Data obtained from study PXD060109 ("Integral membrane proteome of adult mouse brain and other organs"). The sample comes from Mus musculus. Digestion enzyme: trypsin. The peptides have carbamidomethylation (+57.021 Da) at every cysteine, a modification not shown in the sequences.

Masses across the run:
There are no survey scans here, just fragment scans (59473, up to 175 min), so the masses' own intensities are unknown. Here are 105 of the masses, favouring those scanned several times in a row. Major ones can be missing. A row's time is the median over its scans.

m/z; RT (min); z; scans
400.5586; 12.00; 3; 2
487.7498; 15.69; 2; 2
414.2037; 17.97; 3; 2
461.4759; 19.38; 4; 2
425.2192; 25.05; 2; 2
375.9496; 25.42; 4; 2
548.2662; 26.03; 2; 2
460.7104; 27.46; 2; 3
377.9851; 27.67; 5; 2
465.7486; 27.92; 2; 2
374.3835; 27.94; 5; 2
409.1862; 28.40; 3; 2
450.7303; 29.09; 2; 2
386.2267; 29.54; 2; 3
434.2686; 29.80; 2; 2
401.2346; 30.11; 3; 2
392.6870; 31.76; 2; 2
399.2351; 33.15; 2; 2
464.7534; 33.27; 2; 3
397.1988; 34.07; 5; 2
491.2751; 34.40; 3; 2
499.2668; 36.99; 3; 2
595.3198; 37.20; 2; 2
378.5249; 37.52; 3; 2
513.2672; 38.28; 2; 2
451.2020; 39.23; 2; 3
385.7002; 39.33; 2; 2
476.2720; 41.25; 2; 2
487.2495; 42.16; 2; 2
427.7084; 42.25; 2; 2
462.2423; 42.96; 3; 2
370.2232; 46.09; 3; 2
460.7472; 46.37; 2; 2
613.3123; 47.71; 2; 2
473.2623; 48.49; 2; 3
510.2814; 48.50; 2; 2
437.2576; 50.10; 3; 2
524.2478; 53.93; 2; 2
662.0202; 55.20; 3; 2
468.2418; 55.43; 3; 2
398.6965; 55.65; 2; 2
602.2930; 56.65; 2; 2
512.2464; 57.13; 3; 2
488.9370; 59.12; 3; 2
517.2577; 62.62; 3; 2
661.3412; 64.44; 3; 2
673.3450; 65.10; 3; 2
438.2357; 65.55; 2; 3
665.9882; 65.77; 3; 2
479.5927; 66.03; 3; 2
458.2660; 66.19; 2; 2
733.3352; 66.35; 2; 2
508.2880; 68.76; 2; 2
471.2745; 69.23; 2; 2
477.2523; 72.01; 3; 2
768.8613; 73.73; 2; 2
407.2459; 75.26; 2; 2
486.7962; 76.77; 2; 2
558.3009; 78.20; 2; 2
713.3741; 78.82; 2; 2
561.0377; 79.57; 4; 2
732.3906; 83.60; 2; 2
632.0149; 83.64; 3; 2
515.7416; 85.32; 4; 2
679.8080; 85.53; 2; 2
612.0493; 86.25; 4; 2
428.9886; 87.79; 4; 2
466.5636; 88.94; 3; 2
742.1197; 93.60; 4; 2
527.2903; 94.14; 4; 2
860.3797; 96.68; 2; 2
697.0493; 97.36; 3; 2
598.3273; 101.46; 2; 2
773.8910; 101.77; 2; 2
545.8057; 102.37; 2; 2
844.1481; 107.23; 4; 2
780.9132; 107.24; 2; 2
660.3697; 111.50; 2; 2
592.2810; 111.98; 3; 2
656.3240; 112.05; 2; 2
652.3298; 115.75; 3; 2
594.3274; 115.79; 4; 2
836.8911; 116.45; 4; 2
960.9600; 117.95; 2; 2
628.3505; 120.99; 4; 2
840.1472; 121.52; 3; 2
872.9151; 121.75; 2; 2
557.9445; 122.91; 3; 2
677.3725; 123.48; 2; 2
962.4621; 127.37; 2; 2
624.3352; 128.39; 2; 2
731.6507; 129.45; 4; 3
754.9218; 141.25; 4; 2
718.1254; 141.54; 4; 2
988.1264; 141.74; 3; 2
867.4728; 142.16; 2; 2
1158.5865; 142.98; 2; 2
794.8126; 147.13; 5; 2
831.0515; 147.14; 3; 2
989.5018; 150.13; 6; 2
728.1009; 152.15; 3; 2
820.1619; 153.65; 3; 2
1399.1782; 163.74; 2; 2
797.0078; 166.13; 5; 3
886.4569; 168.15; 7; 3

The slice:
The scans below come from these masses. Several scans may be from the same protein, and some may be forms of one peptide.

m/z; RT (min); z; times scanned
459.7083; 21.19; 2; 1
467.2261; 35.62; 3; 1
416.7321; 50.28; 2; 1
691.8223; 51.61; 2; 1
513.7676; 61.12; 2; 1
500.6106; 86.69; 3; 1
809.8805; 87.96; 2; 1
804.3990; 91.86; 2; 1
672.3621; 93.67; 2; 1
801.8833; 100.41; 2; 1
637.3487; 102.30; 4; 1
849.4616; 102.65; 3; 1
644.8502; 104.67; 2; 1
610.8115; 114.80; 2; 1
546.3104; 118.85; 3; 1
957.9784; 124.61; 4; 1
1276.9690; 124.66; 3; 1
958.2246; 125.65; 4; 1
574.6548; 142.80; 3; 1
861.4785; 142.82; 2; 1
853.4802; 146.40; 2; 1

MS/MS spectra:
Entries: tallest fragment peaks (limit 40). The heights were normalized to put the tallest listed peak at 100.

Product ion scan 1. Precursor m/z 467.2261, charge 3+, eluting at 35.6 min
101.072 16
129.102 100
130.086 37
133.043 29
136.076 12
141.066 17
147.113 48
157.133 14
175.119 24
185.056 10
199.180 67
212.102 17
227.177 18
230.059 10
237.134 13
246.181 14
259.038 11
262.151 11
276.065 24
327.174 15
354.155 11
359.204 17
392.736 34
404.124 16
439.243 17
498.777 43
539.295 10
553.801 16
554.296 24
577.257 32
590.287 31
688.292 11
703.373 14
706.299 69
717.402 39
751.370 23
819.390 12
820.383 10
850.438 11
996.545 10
Best hit: CDQPDDRPAVVK, probability 0.90
Fragment assignments: 101.072 = imm. Q | 129.102 = y1-H2O | 130.086 = y1-NH3 | 133.043 = a1 | 147.113 = y1 | 246.181 = y2 | 276.065 = b2 | 392.736 = y7++ | 404.124 = b3 | 498.777 = y9++ | 553.801 = y10-H2O++ | 554.296 = y10-NH3++ | 996.545 = y9

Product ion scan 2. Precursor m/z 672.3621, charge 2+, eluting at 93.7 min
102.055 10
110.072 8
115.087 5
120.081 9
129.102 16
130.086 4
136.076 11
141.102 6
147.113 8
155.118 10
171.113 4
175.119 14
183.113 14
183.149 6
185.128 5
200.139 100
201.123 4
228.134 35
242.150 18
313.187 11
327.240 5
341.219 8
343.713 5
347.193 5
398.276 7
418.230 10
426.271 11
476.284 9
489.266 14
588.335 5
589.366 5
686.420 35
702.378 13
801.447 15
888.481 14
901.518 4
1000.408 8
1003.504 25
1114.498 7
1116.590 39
Best hit: NILDSVNVAAAEK, probability 0.99
Fragment assignments: 102.055 = imm. E | 129.102 = y1-H2O | 130.086 = y1-NH3 | 147.113 = y1 | 171.113 = internal VA | 200.139 = a2 | 228.134 = b2 | 242.150 = internal VAA | 313.187 = internal VNV | 341.219 = b3 | 347.193 = y3 | 418.230 = y4 | 489.266 = y5 | 588.335 = y6 | 702.378 = y7 | 801.447 = y8 | 888.481 = y9 | 1003.504 = y10 | 1116.590 = y11

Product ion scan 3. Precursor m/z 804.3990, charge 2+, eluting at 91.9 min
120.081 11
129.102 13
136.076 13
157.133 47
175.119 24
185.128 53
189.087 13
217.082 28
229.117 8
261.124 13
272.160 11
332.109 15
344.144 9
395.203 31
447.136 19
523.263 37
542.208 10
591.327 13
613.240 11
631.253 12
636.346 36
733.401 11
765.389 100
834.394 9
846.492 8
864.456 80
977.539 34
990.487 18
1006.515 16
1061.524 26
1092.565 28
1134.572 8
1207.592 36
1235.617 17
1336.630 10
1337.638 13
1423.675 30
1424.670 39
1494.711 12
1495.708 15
Best hit: IASEDDLVEIQGYR, probability 0.99
Fragment assignments: 136.076 = imm. Y | 157.133 = a2 | 175.119 = y1 | 185.128 = b2 | 189.087 = internal SE-CO | 217.082 = internal SE | 229.117 = internal DL | 272.160 = b3 | 332.109 = internal SED | 344.144 = internal DDL | 395.203 = y3 | 447.136 = internal SEDD | 523.263 = y4 | 613.240 = b6-H2O | 631.253 = b6 | 636.346 = y5 | 765.389 = y6 | 864.456 = y7 | 977.539 = y8 | 1092.565 = y9 | 1207.592 = y10 | 1336.630 = y11 | 1337.638 = y11 isotope | 1423.675 = y12 | 1424.670 = y12 isotope | 1494.711 = y13 | 1495.708 = y13 isotope

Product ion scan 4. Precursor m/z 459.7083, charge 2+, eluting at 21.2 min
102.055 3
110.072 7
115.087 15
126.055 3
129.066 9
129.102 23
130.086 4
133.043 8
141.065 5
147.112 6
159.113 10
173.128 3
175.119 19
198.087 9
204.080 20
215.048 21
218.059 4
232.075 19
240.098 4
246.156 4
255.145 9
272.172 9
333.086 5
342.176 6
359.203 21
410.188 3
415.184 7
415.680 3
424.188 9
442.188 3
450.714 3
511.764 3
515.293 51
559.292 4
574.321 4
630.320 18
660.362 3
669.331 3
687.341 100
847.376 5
Best hit: ACGDGVSPR, probability 0.99
Fragment assignments: 133.043 = imm. C(cam) | 175.119 = y1 | 204.080 = a2 | 218.059 = internal CG | 232.075 = b2 | 255.145 = y2-NH3 | 272.172 = y2 | 333.086 = internal CGD | 342.176 = y3-NH3 | 359.203 = y3 | 415.184 = y8-H2O++ | 415.680 = y8-NH3++ | 424.188 = y8++ | 515.293 = y5 | 630.320 = y6 | 669.331 = y7-H2O | 687.341 = y7 | 847.376 = y8

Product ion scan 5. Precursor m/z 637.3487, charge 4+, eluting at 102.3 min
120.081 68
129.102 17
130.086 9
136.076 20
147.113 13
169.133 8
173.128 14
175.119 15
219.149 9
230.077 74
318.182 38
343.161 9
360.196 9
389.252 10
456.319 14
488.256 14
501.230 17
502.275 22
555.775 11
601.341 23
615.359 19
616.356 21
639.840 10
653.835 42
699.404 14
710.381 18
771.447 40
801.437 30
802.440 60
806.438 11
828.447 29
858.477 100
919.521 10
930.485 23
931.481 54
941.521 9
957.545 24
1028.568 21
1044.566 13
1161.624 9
Best hit: NKEEPPSKAEPVIVSLEENPLVK, probability 0.90
Fragment assignments: 129.102 = y1-H2O | 130.086 = y1-NH3 | 147.113 = y1 | 456.319 = y4 | 501.230 = b4 | 555.775 = b10++ | 653.835 = b12++ | 699.404 = y6 | 710.381 = b13++ | 828.447 = y7 | 1028.568 = y9
Apparently also in the isolation window: LGFVSGLIQQGR (2+, m/z 637.86): 175.119 = y1 | 318.182 = b3 | 360.196 = y3 | 488.256 = y4 | 601.341 = y5 | 771.447 = y7 | 858.477 = y8 | 957.545 = y9

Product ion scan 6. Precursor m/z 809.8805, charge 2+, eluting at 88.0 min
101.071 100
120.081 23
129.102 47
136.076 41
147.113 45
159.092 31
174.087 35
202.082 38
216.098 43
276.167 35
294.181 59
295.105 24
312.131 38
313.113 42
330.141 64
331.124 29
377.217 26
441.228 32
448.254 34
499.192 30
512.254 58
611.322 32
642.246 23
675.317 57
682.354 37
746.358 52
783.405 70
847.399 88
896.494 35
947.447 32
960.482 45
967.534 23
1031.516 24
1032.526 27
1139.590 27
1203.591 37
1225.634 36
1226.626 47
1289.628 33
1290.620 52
Best hit: NSQSGNALTAYAM[+15.9949]FK, probability 0.99
Fragment assignments: 101.071 = imm. Q | 120.081 = imm. F | 129.102 = y1-H2O | 136.076 = imm. Y | 147.113 = y1 | 174.087 = a2 | 202.082 = b2 | 216.098 = internal SQ | 294.181 = y2 | 312.131 = b3-H2O | 313.113 = b3-NH3 | 330.141 = b3 | 377.217 = y3-CH4SO | 448.254 = y4-CH4SO | 512.254 = y4 | 611.322 = y5-CH4SO | 642.246 = b7-NH3 | 675.317 = y5 | 682.354 = y6-CH4SO | 746.358 = y6 | 783.405 = y7-CH4SO | 847.399 = y7 | 960.482 = y8 | 1031.516 = y9 | 1032.526 = y9 isotope | 1289.628 = y12

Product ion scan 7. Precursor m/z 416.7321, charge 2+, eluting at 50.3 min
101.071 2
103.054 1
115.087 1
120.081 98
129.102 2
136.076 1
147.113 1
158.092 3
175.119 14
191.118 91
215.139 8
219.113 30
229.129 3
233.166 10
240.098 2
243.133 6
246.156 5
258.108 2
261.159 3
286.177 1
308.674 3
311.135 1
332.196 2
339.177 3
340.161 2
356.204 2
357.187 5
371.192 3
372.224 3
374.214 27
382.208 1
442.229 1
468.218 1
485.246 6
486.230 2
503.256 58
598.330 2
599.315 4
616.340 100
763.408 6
Best hit: AERELSK, probability 0.35
Fragment assignments: 129.102 = y1-H2O | 147.113 = y1 | 339.177 = b3-H2O | 340.161 = b3-NH3 | 357.187 = b3 | 468.218 = b4-H2O | 486.230 = b4 | 599.315 = b5

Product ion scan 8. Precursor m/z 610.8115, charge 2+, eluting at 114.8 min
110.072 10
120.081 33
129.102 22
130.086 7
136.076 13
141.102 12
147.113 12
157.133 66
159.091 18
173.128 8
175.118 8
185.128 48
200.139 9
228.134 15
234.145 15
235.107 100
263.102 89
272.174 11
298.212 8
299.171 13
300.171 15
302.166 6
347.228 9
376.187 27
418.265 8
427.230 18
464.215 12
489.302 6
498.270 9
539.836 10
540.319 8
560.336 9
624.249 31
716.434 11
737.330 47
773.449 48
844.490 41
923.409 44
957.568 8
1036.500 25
Best hit: AILWLCGMEK, probability 0.99
Fragment assignments: 129.102 = y1-H2O | 130.086 = y1-NH3 | 147.113 = y1 | 157.133 = a2 | 159.091 = imm. W | 185.128 = b2 | 298.212 = b3 | 464.215 = y4 | 624.249 = y5 | 737.330 = y6 | 923.409 = y7 | 1036.500 = y8
Apparently also in the isolation window: DFLAGGVAAAISK (2+, m/z 610.34): 234.145 = y2 | 263.102 = b2 | 347.228 = y3 | 376.187 = b3 | 418.265 = y4 | 489.302 = y5 | 560.336 = y6 | 716.434 = y8 | 773.449 = y9 | 844.490 = y10 | 957.568 = y11

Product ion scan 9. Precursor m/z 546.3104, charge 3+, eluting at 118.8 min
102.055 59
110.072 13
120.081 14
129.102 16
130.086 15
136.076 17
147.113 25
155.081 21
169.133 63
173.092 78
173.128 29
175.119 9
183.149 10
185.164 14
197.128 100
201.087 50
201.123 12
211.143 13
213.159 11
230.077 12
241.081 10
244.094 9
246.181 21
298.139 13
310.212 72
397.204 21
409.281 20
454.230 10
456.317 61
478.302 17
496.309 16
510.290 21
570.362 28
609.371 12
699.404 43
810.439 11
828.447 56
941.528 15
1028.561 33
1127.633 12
Against scan 5, this peptide measures about 909.46 Da lighter. Shared peaks include that scan's y1, y4, y6, y7 and y9.
Best hit: AEPVIVSLEENPLVK, probability 0.99
Fragment assignments: 102.055 = imm. E | 129.102 = y1-H2O | 130.086 = y1-NH3 | 147.113 = y1 | 169.133 = internal PV-CO | 173.092 = a2 | 173.128 = internal SL-CO | 183.149 = internal PL-CO | 185.164 = internal VI-CO | 197.128 = internal PV | 201.087 = b2 | 201.123 = internal SL | 211.143 = internal PL | 213.159 = internal VI | 244.094 = internal EN | 246.181 = y2 | 298.139 = b3 | 310.212 = internal PVI | 397.204 = b4 | 409.281 = internal PVIV | 454.230 = internal ENPL | 456.317 = y4 | 496.309 = internal PVIVS | 510.290 = b5 | 570.362 = y5 | 699.404 = y6 | 810.439 = y7-H2O | 828.447 = y7 | 941.528 = y8 | 1028.561 = y9 | 1127.633 = y10

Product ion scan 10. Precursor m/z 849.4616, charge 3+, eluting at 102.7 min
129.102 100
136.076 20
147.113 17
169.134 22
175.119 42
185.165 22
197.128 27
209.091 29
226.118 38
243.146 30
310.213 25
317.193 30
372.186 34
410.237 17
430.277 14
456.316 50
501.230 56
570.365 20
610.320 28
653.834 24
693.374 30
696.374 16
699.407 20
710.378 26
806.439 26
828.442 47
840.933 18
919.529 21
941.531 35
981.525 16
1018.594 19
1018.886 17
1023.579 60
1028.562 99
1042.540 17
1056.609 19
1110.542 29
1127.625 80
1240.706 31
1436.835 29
Same neutral mass as scan 5, at another charge and at about the same time. The peaks in common include that scan's b4, b12++, b13++, y1, y4, y6, y7 and y9.
Best hit: NKEEPPSKAEPVIVSLEENPLVK, probability 0.99
Fragment assignments: 129.102 = y1-H2O | 147.113 = y1 | 169.134 = internal PV-CO | 197.128 = internal PV | 226.118 = b2-NH3 | 243.146 = b2 | 310.213 = internal PVI | 372.186 = b3 | 410.237 = internal PPSK | 456.316 = y4 | 501.230 = b4 | 570.365 = y5 | 610.320 = internal PPSKAE | 653.834 = b12++ | 699.407 = y6 | 710.378 = b13++ | 828.442 = y7 | 941.531 = y8 | 1023.579 = y19++ | 1028.562 = y9 | 1110.542 = b10 | 1127.625 = y10 | 1240.706 = y11 | 1436.835 = y13

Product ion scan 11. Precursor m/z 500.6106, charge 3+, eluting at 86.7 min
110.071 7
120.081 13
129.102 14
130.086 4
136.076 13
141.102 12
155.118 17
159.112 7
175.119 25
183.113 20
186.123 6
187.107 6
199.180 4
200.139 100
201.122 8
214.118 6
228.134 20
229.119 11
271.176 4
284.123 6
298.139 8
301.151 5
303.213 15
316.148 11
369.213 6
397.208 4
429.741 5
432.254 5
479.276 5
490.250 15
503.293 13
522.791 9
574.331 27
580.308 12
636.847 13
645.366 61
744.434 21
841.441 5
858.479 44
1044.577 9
Against scan 2, the neutral mass is about 156.10 Da heavier. The peaks in common include that scan's b2. Moved by the same mass: scan 2's y1 to 303.213 (y2 here), y3 to 503.293 (y4 here), y4 to 574.331 (y5 here), y5 to 645.366 (y6 here), y6 to 744.434 (y7 here).
Best hit: NILDSVNVAAAEKR, probability 0.99
Fragment assignments: 159.112 = internal SV-CO | 175.119 = y1 | 186.123 = internal VN-CO | 187.107 = internal SV | 200.139 = a2 | 201.122 = internal LD-CO | 214.118 = internal VN | 228.134 = b2 | 229.119 = internal LD | 298.139 = internal LDS-H2O | 301.151 = internal SVN | 303.213 = y2 | 316.148 = internal LDS | 429.741 = y8++ | 432.254 = y3 | 479.276 = y9++ | 503.293 = y4 | 522.791 = y10++ | 574.331 = y5 | 580.308 = y11++ | 636.847 = y12++ | 645.366 = y6 | 744.434 = y7 | 841.441 = y8-NH3 | 858.479 = y8 | 1044.577 = y10

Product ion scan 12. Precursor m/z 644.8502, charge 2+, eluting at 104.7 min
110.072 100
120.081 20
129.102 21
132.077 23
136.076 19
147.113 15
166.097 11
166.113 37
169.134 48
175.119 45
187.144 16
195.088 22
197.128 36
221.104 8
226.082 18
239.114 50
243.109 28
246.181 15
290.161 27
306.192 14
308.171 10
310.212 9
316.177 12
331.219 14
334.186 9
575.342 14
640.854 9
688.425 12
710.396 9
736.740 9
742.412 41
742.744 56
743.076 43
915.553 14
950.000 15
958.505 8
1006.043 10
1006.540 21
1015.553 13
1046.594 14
Best hit: NQMNLLTLDVK, probability 0.90
Fragment assignments: 129.102 = y1-H2O | 147.113 = y1 | 226.082 = b2-NH3 | 243.109 = b2 | 246.181 = y2 | 575.342 = y5 | 688.425 = y6 | 915.553 = y8 | 1046.594 = y9

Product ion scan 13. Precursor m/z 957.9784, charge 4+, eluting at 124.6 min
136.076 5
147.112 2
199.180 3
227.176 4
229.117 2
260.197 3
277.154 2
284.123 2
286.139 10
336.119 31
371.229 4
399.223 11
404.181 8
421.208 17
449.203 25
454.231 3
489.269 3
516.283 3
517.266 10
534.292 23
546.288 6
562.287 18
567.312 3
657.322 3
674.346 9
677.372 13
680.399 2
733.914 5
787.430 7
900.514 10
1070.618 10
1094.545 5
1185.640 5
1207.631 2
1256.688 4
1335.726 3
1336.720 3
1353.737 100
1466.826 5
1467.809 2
Best hit: DSAPPETPLSLTLSQNGTTEAPGTSIQLETVQESTTK, probability 0.60
Fragment assignments: 147.112 = y1

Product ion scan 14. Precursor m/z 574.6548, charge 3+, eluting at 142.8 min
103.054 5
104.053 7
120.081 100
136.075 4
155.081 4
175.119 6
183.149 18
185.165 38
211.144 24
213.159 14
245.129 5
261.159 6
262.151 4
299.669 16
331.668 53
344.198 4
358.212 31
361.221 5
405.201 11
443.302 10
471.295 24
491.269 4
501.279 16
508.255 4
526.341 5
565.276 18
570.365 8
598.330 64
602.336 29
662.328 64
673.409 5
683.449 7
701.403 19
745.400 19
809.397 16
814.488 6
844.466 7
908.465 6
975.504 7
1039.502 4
Best hit: VLPLFLMVFPGM[+15.9949]VSR, probability 0.99
Fragment assignments: 104.053 = imm. M | 120.081 = imm. F | 155.081 = internal PG | 175.119 = y1 | 183.149 = internal LP-CO | 185.165 = a2 | 211.144 = internal LP | 213.159 = b2 | 245.129 = internal LM | 261.159 = internal LF | 262.151 = y2 | 299.669 = y6-CH4SO++ | 331.668 = y6++ | 344.198 = internal LMV | 358.212 = internal PLF | 361.221 = y3 | 405.201 = y7++ | 471.295 = internal LPLF | 491.269 = internal FLMV | 501.279 = y5-CH4SO | 508.255 = y4 | 565.276 = y5 | 570.365 = b5 | 598.330 = y6-CH4SO | 602.336 = internal PLFLM | 662.328 = y6 | 683.449 = b6 | 701.403 = internal PLFLMV | 745.400 = y7-CH4SO | 809.397 = y7 | 814.488 = b7 | 844.466 = y8-CH4SO | 908.465 = y8 | 975.504 = y9-CH4SO | 1039.502 = y9

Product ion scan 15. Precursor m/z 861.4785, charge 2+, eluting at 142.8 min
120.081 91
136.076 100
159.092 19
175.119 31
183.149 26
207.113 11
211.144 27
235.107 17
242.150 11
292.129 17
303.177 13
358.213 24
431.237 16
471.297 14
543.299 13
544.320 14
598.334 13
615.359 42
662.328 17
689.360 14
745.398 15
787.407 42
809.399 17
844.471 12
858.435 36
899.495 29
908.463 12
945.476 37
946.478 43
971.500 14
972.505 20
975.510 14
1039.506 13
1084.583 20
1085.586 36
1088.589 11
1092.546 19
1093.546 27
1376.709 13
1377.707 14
Same neutral mass as scan 14, at another charge and at about the same time. Shared peaks include scan 14's y1, y6, y7, y8 and y9.
Best hit: VLPLFLMVFPGM[+15.9949]VSR, probability 0.90
Fragment assignments: 120.081 = imm. F | 175.119 = y1 | 598.334 = y6-CH4SO | 662.328 = y6 | 745.398 = y7-CH4SO | 809.399 = y7 | 844.471 = y8-CH4SO | 908.463 = y8 | 975.510 = y9-CH4SO | 1039.506 = y9 | 1088.589 = y10-CH4SO
Apparently also in the isolation window: YPWPTNVLLYAGLFSAGDALQQR (3+, m/z 860.78): 303.177 = y2 | 431.237 = y3 | 544.320 = y4 | 615.359 = y5 | 787.407 = y7 | 945.476 = y9 | 971.500 = b8 | 1084.583 = b9 | 1092.546 = y10

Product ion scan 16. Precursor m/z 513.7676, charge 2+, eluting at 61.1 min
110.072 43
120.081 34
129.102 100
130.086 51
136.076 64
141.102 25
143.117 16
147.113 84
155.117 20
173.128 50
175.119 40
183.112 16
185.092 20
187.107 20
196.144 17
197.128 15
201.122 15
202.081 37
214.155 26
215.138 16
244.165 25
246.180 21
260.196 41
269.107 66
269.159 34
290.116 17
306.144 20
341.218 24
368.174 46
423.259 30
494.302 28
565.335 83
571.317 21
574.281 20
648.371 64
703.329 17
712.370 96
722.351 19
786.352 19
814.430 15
Best hit: GGSLM[+15.9949]AAYLK, probability 0.99
Fragment assignments: 129.102 = y1-H2O | 130.086 = y1-NH3 | 136.076 = imm. Y | 147.113 = y1 | 202.081 = b3 | 260.196 = y2 | 290.116 = internal M[+15.9949]AA | 306.144 = internal AAY | 423.259 = y3 | 494.302 = y4 | 565.335 = y5 | 648.371 = y6-CH4SO | 712.370 = y6

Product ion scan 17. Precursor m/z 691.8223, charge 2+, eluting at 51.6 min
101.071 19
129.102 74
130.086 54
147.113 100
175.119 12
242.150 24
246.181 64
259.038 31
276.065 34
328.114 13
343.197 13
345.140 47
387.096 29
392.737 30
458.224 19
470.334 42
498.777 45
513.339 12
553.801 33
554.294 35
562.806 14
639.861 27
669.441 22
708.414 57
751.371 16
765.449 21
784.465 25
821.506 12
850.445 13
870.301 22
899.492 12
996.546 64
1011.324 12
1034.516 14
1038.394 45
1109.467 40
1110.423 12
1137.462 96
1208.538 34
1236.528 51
Relative to scan 1, this peptide measures about 17.03 Da lighter. Shared peaks include scan 1's b2, y1, y2, y7++, y9 and y9++. Shifted by that mass: that scan's b3 to 387.096.
Best hit: CDQ[-17.0265]PDDRPAVVK, probability 0.75
Fragment assignments: 129.102 = y1-H2O | 130.086 = y1-NH3 | 147.113 = y1 | 246.181 = y2 | 276.065 = b2 | 328.114 = internal PDD | 387.096 = b3 | 392.737 = y7++ | 498.777 = y9++ | 513.339 = y5 | 554.294 = y10++ | 669.441 = y6 | 784.465 = y7 | 870.301 = b7 | 899.492 = y8 | 996.546 = y9 | 1038.394 = b9 | 1109.467 = a10 | 1137.462 = b10 | 1208.538 = a11 | 1236.528 = b11

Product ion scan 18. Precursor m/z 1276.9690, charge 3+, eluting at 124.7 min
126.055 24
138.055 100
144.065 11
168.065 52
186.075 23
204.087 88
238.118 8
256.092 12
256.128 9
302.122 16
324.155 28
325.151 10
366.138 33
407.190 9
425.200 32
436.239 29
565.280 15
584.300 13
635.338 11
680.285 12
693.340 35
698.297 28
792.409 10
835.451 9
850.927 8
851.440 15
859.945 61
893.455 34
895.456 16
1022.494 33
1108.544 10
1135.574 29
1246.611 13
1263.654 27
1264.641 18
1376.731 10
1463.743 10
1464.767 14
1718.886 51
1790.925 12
Best hit: DSAPPETPLSLTLSQNGTTEAPGTSIQLETVQESTTK, probability 0.90
Fragment assignments: 238.118 = internal SAP-H2O | 256.092 = b3-H2O | 256.128 = internal SAP | 324.155 = internal PPE | 425.200 = internal PPET | 436.239 = y4 | 565.280 = y5 | 584.300 = internal PGTSIQ | 635.338 = internal PPETPL | 680.285 = b7-H2O | 693.340 = y6 | 698.297 = b7 | 792.409 = y7 | 850.927 = y16-H2O++ | 851.440 = y16-NH3++ | 859.945 = y16++ | 893.455 = y8 | 895.456 = y17++ | 1022.494 = y9 | 1108.544 = b11 | 1135.574 = y10 | 1246.611 = y11-NH3 | 1263.654 = y11 | 1376.731 = y12 | 1463.743 = y13 | 1718.886 = y16

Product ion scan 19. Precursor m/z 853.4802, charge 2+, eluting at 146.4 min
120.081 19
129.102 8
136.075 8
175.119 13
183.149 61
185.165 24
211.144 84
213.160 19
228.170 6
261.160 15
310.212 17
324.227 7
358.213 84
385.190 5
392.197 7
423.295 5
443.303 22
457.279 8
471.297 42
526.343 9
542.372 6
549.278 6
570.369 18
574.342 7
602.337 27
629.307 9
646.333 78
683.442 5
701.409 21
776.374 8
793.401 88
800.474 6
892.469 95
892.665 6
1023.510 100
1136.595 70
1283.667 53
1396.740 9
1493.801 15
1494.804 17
Relative to scan 15, this peptide measures about 16.00 Da lighter. Recurring here: that scan's y1. Shifted by that mass: scan 15's y6 to 646.333, y7 to 793.401, y8 to 892.469, y9 to 1023.510.
Best hit: VLPLFLMVFPGMVSR, probability 0.99
Fragment assignments: 120.081 = imm. F | 175.119 = y1 | 183.149 = internal LP-CO | 185.165 = a2 | 211.144 = internal LP | 213.160 = b2 | 261.160 = internal LF | 310.212 = b3 | 324.227 = internal LPL | 358.213 = internal PLF | 385.190 = internal PGMV | 392.197 = internal FLM | 423.295 = b4 | 471.297 = internal LPLF | 542.372 = a5 | 549.278 = y5 | 570.369 = b5 | 602.337 = internal PLFLM | 629.307 = y6-NH3 | 646.333 = y6 | 683.442 = b6 | 701.409 = internal PLFLMV | 776.374 = y7-NH3 | 793.401 = y7 | 892.469 = y8 | 1023.510 = y9 | 1136.595 = y10 | 1283.667 = y11 | 1396.740 = y12 | 1493.801 = y13 | 1494.804 = y13 isotope

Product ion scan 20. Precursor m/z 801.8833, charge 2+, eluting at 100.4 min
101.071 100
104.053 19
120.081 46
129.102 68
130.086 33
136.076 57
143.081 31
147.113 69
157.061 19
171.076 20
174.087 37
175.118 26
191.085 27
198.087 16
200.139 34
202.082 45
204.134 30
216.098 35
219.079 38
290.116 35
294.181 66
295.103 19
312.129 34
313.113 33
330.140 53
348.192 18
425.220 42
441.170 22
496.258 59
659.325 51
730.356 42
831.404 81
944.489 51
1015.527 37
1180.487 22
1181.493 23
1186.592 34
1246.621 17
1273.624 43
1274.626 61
Against scan 6, this peptide measures about 15.99 Da lighter. Shared peaks include scan 6's b2, b3, y1 and y2. Shifted by that mass: that scan's y4 to 496.258, y5 to 659.325, y6 to 730.356, y7 to 831.404, y8 to 944.489.
Best hit: NSQSGNALTAYAMFK, probability 0.99
Fragment assignments: 101.071 = imm. Q | 104.053 = imm. M | 120.081 = imm. F | 129.102 = y1-H2O | 130.086 = y1-NH3 | 136.076 = imm. Y | 147.113 = y1 | 174.087 = a2 | 198.087 = internal SQ-H2O | 202.082 = b2 | 216.098 = internal SQ | 294.181 = y2 | 312.129 = b3-H2O | 313.113 = b3-NH3 | 330.140 = b3 | 425.220 = y3 | 496.258 = y4 | 659.325 = y5 | 730.356 = y6 | 831.404 = y7 | 944.489 = y8 | 1015.527 = y9 | 1186.592 = y11 | 1273.624 = y12 | 1274.626 = y12 isotope

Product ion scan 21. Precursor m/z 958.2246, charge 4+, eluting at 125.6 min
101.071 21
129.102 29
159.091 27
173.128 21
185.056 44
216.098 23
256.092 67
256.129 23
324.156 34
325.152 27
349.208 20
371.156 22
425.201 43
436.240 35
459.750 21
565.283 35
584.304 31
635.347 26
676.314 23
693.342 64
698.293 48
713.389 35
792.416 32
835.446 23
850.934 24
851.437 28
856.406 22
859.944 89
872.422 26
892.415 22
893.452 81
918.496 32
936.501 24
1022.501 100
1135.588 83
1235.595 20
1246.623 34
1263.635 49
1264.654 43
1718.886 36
Against scan 18, the neutral mass is about 0.98 Da heavier. The peaks in common include that scan's y6, y7, y8, y9, y10, y11, y16 and y16++.
Best hit: DSAPPETPLSLTLSQN[+0.9840]GTTEAPGTSIQLETVQESTTK, probability 0.80
Fragment assignments: 101.071 = imm. Q | 129.102 = y1-H2O | 185.056 = b2-H2O | 216.098 = internal SQ | 256.092 = b3-H2O | 256.129 = internal SAP | 324.156 = internal PPE | 349.208 = y3 | 371.156 = b4 | 425.201 = internal PPET | 436.240 = y4 | 565.283 = y5 | 584.304 = internal PGTSIQ | 676.314 = y6-NH3 | 693.342 = y6 | 698.293 = b7 | 792.416 = y7 | 850.934 = y16-H2O++ | 851.437 = y16-NH3++ | 859.944 = y16++ | 893.452 = y8 | 1022.501 = y9 | 1135.588 = y10 | 1246.623 = y11-NH3 | 1263.635 = y11 | 1718.886 = y16

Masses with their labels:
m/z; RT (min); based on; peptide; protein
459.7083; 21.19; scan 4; ACGDGVSPR; Slc5a11
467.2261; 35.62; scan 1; CDQPDDRPAVVK; Slc5a11
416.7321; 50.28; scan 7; AERELSK (only a guess); -
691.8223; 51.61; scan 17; CDQ[-17.0265]PDDRPAVVK (uncertain); Slc5a11, if the peptide is right
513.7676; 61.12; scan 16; GGSLM[+15.9949]AAYLK; Slc5a11
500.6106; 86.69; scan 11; NILDSVNVAAAEKR; Mfn1
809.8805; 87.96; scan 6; NSQSGNALTAYAM[+15.9949]FK; Fam210a
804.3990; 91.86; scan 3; IASEDDLVEIQGYR; Mfn1
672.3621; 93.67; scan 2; NILDSVNVAAAEK; Mfn1
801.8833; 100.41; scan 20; NSQSGNALTAYAMFK; Fam210a
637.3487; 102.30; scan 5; NKEEPPSKAEPVIVSLEENPLVK; Slc5a11
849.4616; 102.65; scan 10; NKEEPPSKAEPVIVSLEENPLVK; Slc5a11
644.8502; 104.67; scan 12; NQMNLLTLDVK; Mfn1
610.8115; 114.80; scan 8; AILWLCGMEK; Slc5a11
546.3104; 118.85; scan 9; AEPVIVSLEENPLVK; Slc5a11
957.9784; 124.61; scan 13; DSAPPETPLSLTLSQNGTTEAPGTSIQLETVQESTTK (uncertain); Slc5a11, if the peptide is right
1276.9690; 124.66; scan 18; DSAPPETPLSLTLSQNGTTEAPGTSIQLETVQESTTK; Slc5a11
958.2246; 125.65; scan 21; DSAPPETPLSLTLSQN[+0.9840]GTTEAPGTSIQLETVQESTTK (uncertain); Slc5a11, if the peptide is right
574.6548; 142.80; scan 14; VLPLFLMVFPGM[+15.9949]VSR; Slc5a11
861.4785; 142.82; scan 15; VLPLFLMVFPGM[+15.9949]VSR; Slc5a11
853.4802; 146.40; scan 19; VLPLFLMVFPGMVSR; Slc5a11

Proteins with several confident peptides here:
- Scans 1, 4, 5, 8, 9, 10, 14, 15, 16, 18 and 19: 8 peptides of Sodium/myo-inositol cotransporter 2 (Slc5a11, Q8K0E3). These scans cover residues 307-331, 506-517, 567-612 and 619-651 of its 673 residues. Scans 13, 17 and 21 may belong here too.
- Scans 2, 3, 11 and 12: 4 peptides of Mitofusin-1 (Mfn1, Q811U4). These scans cover residues 48-61, 353-366 and 385-395 of its 741 residues.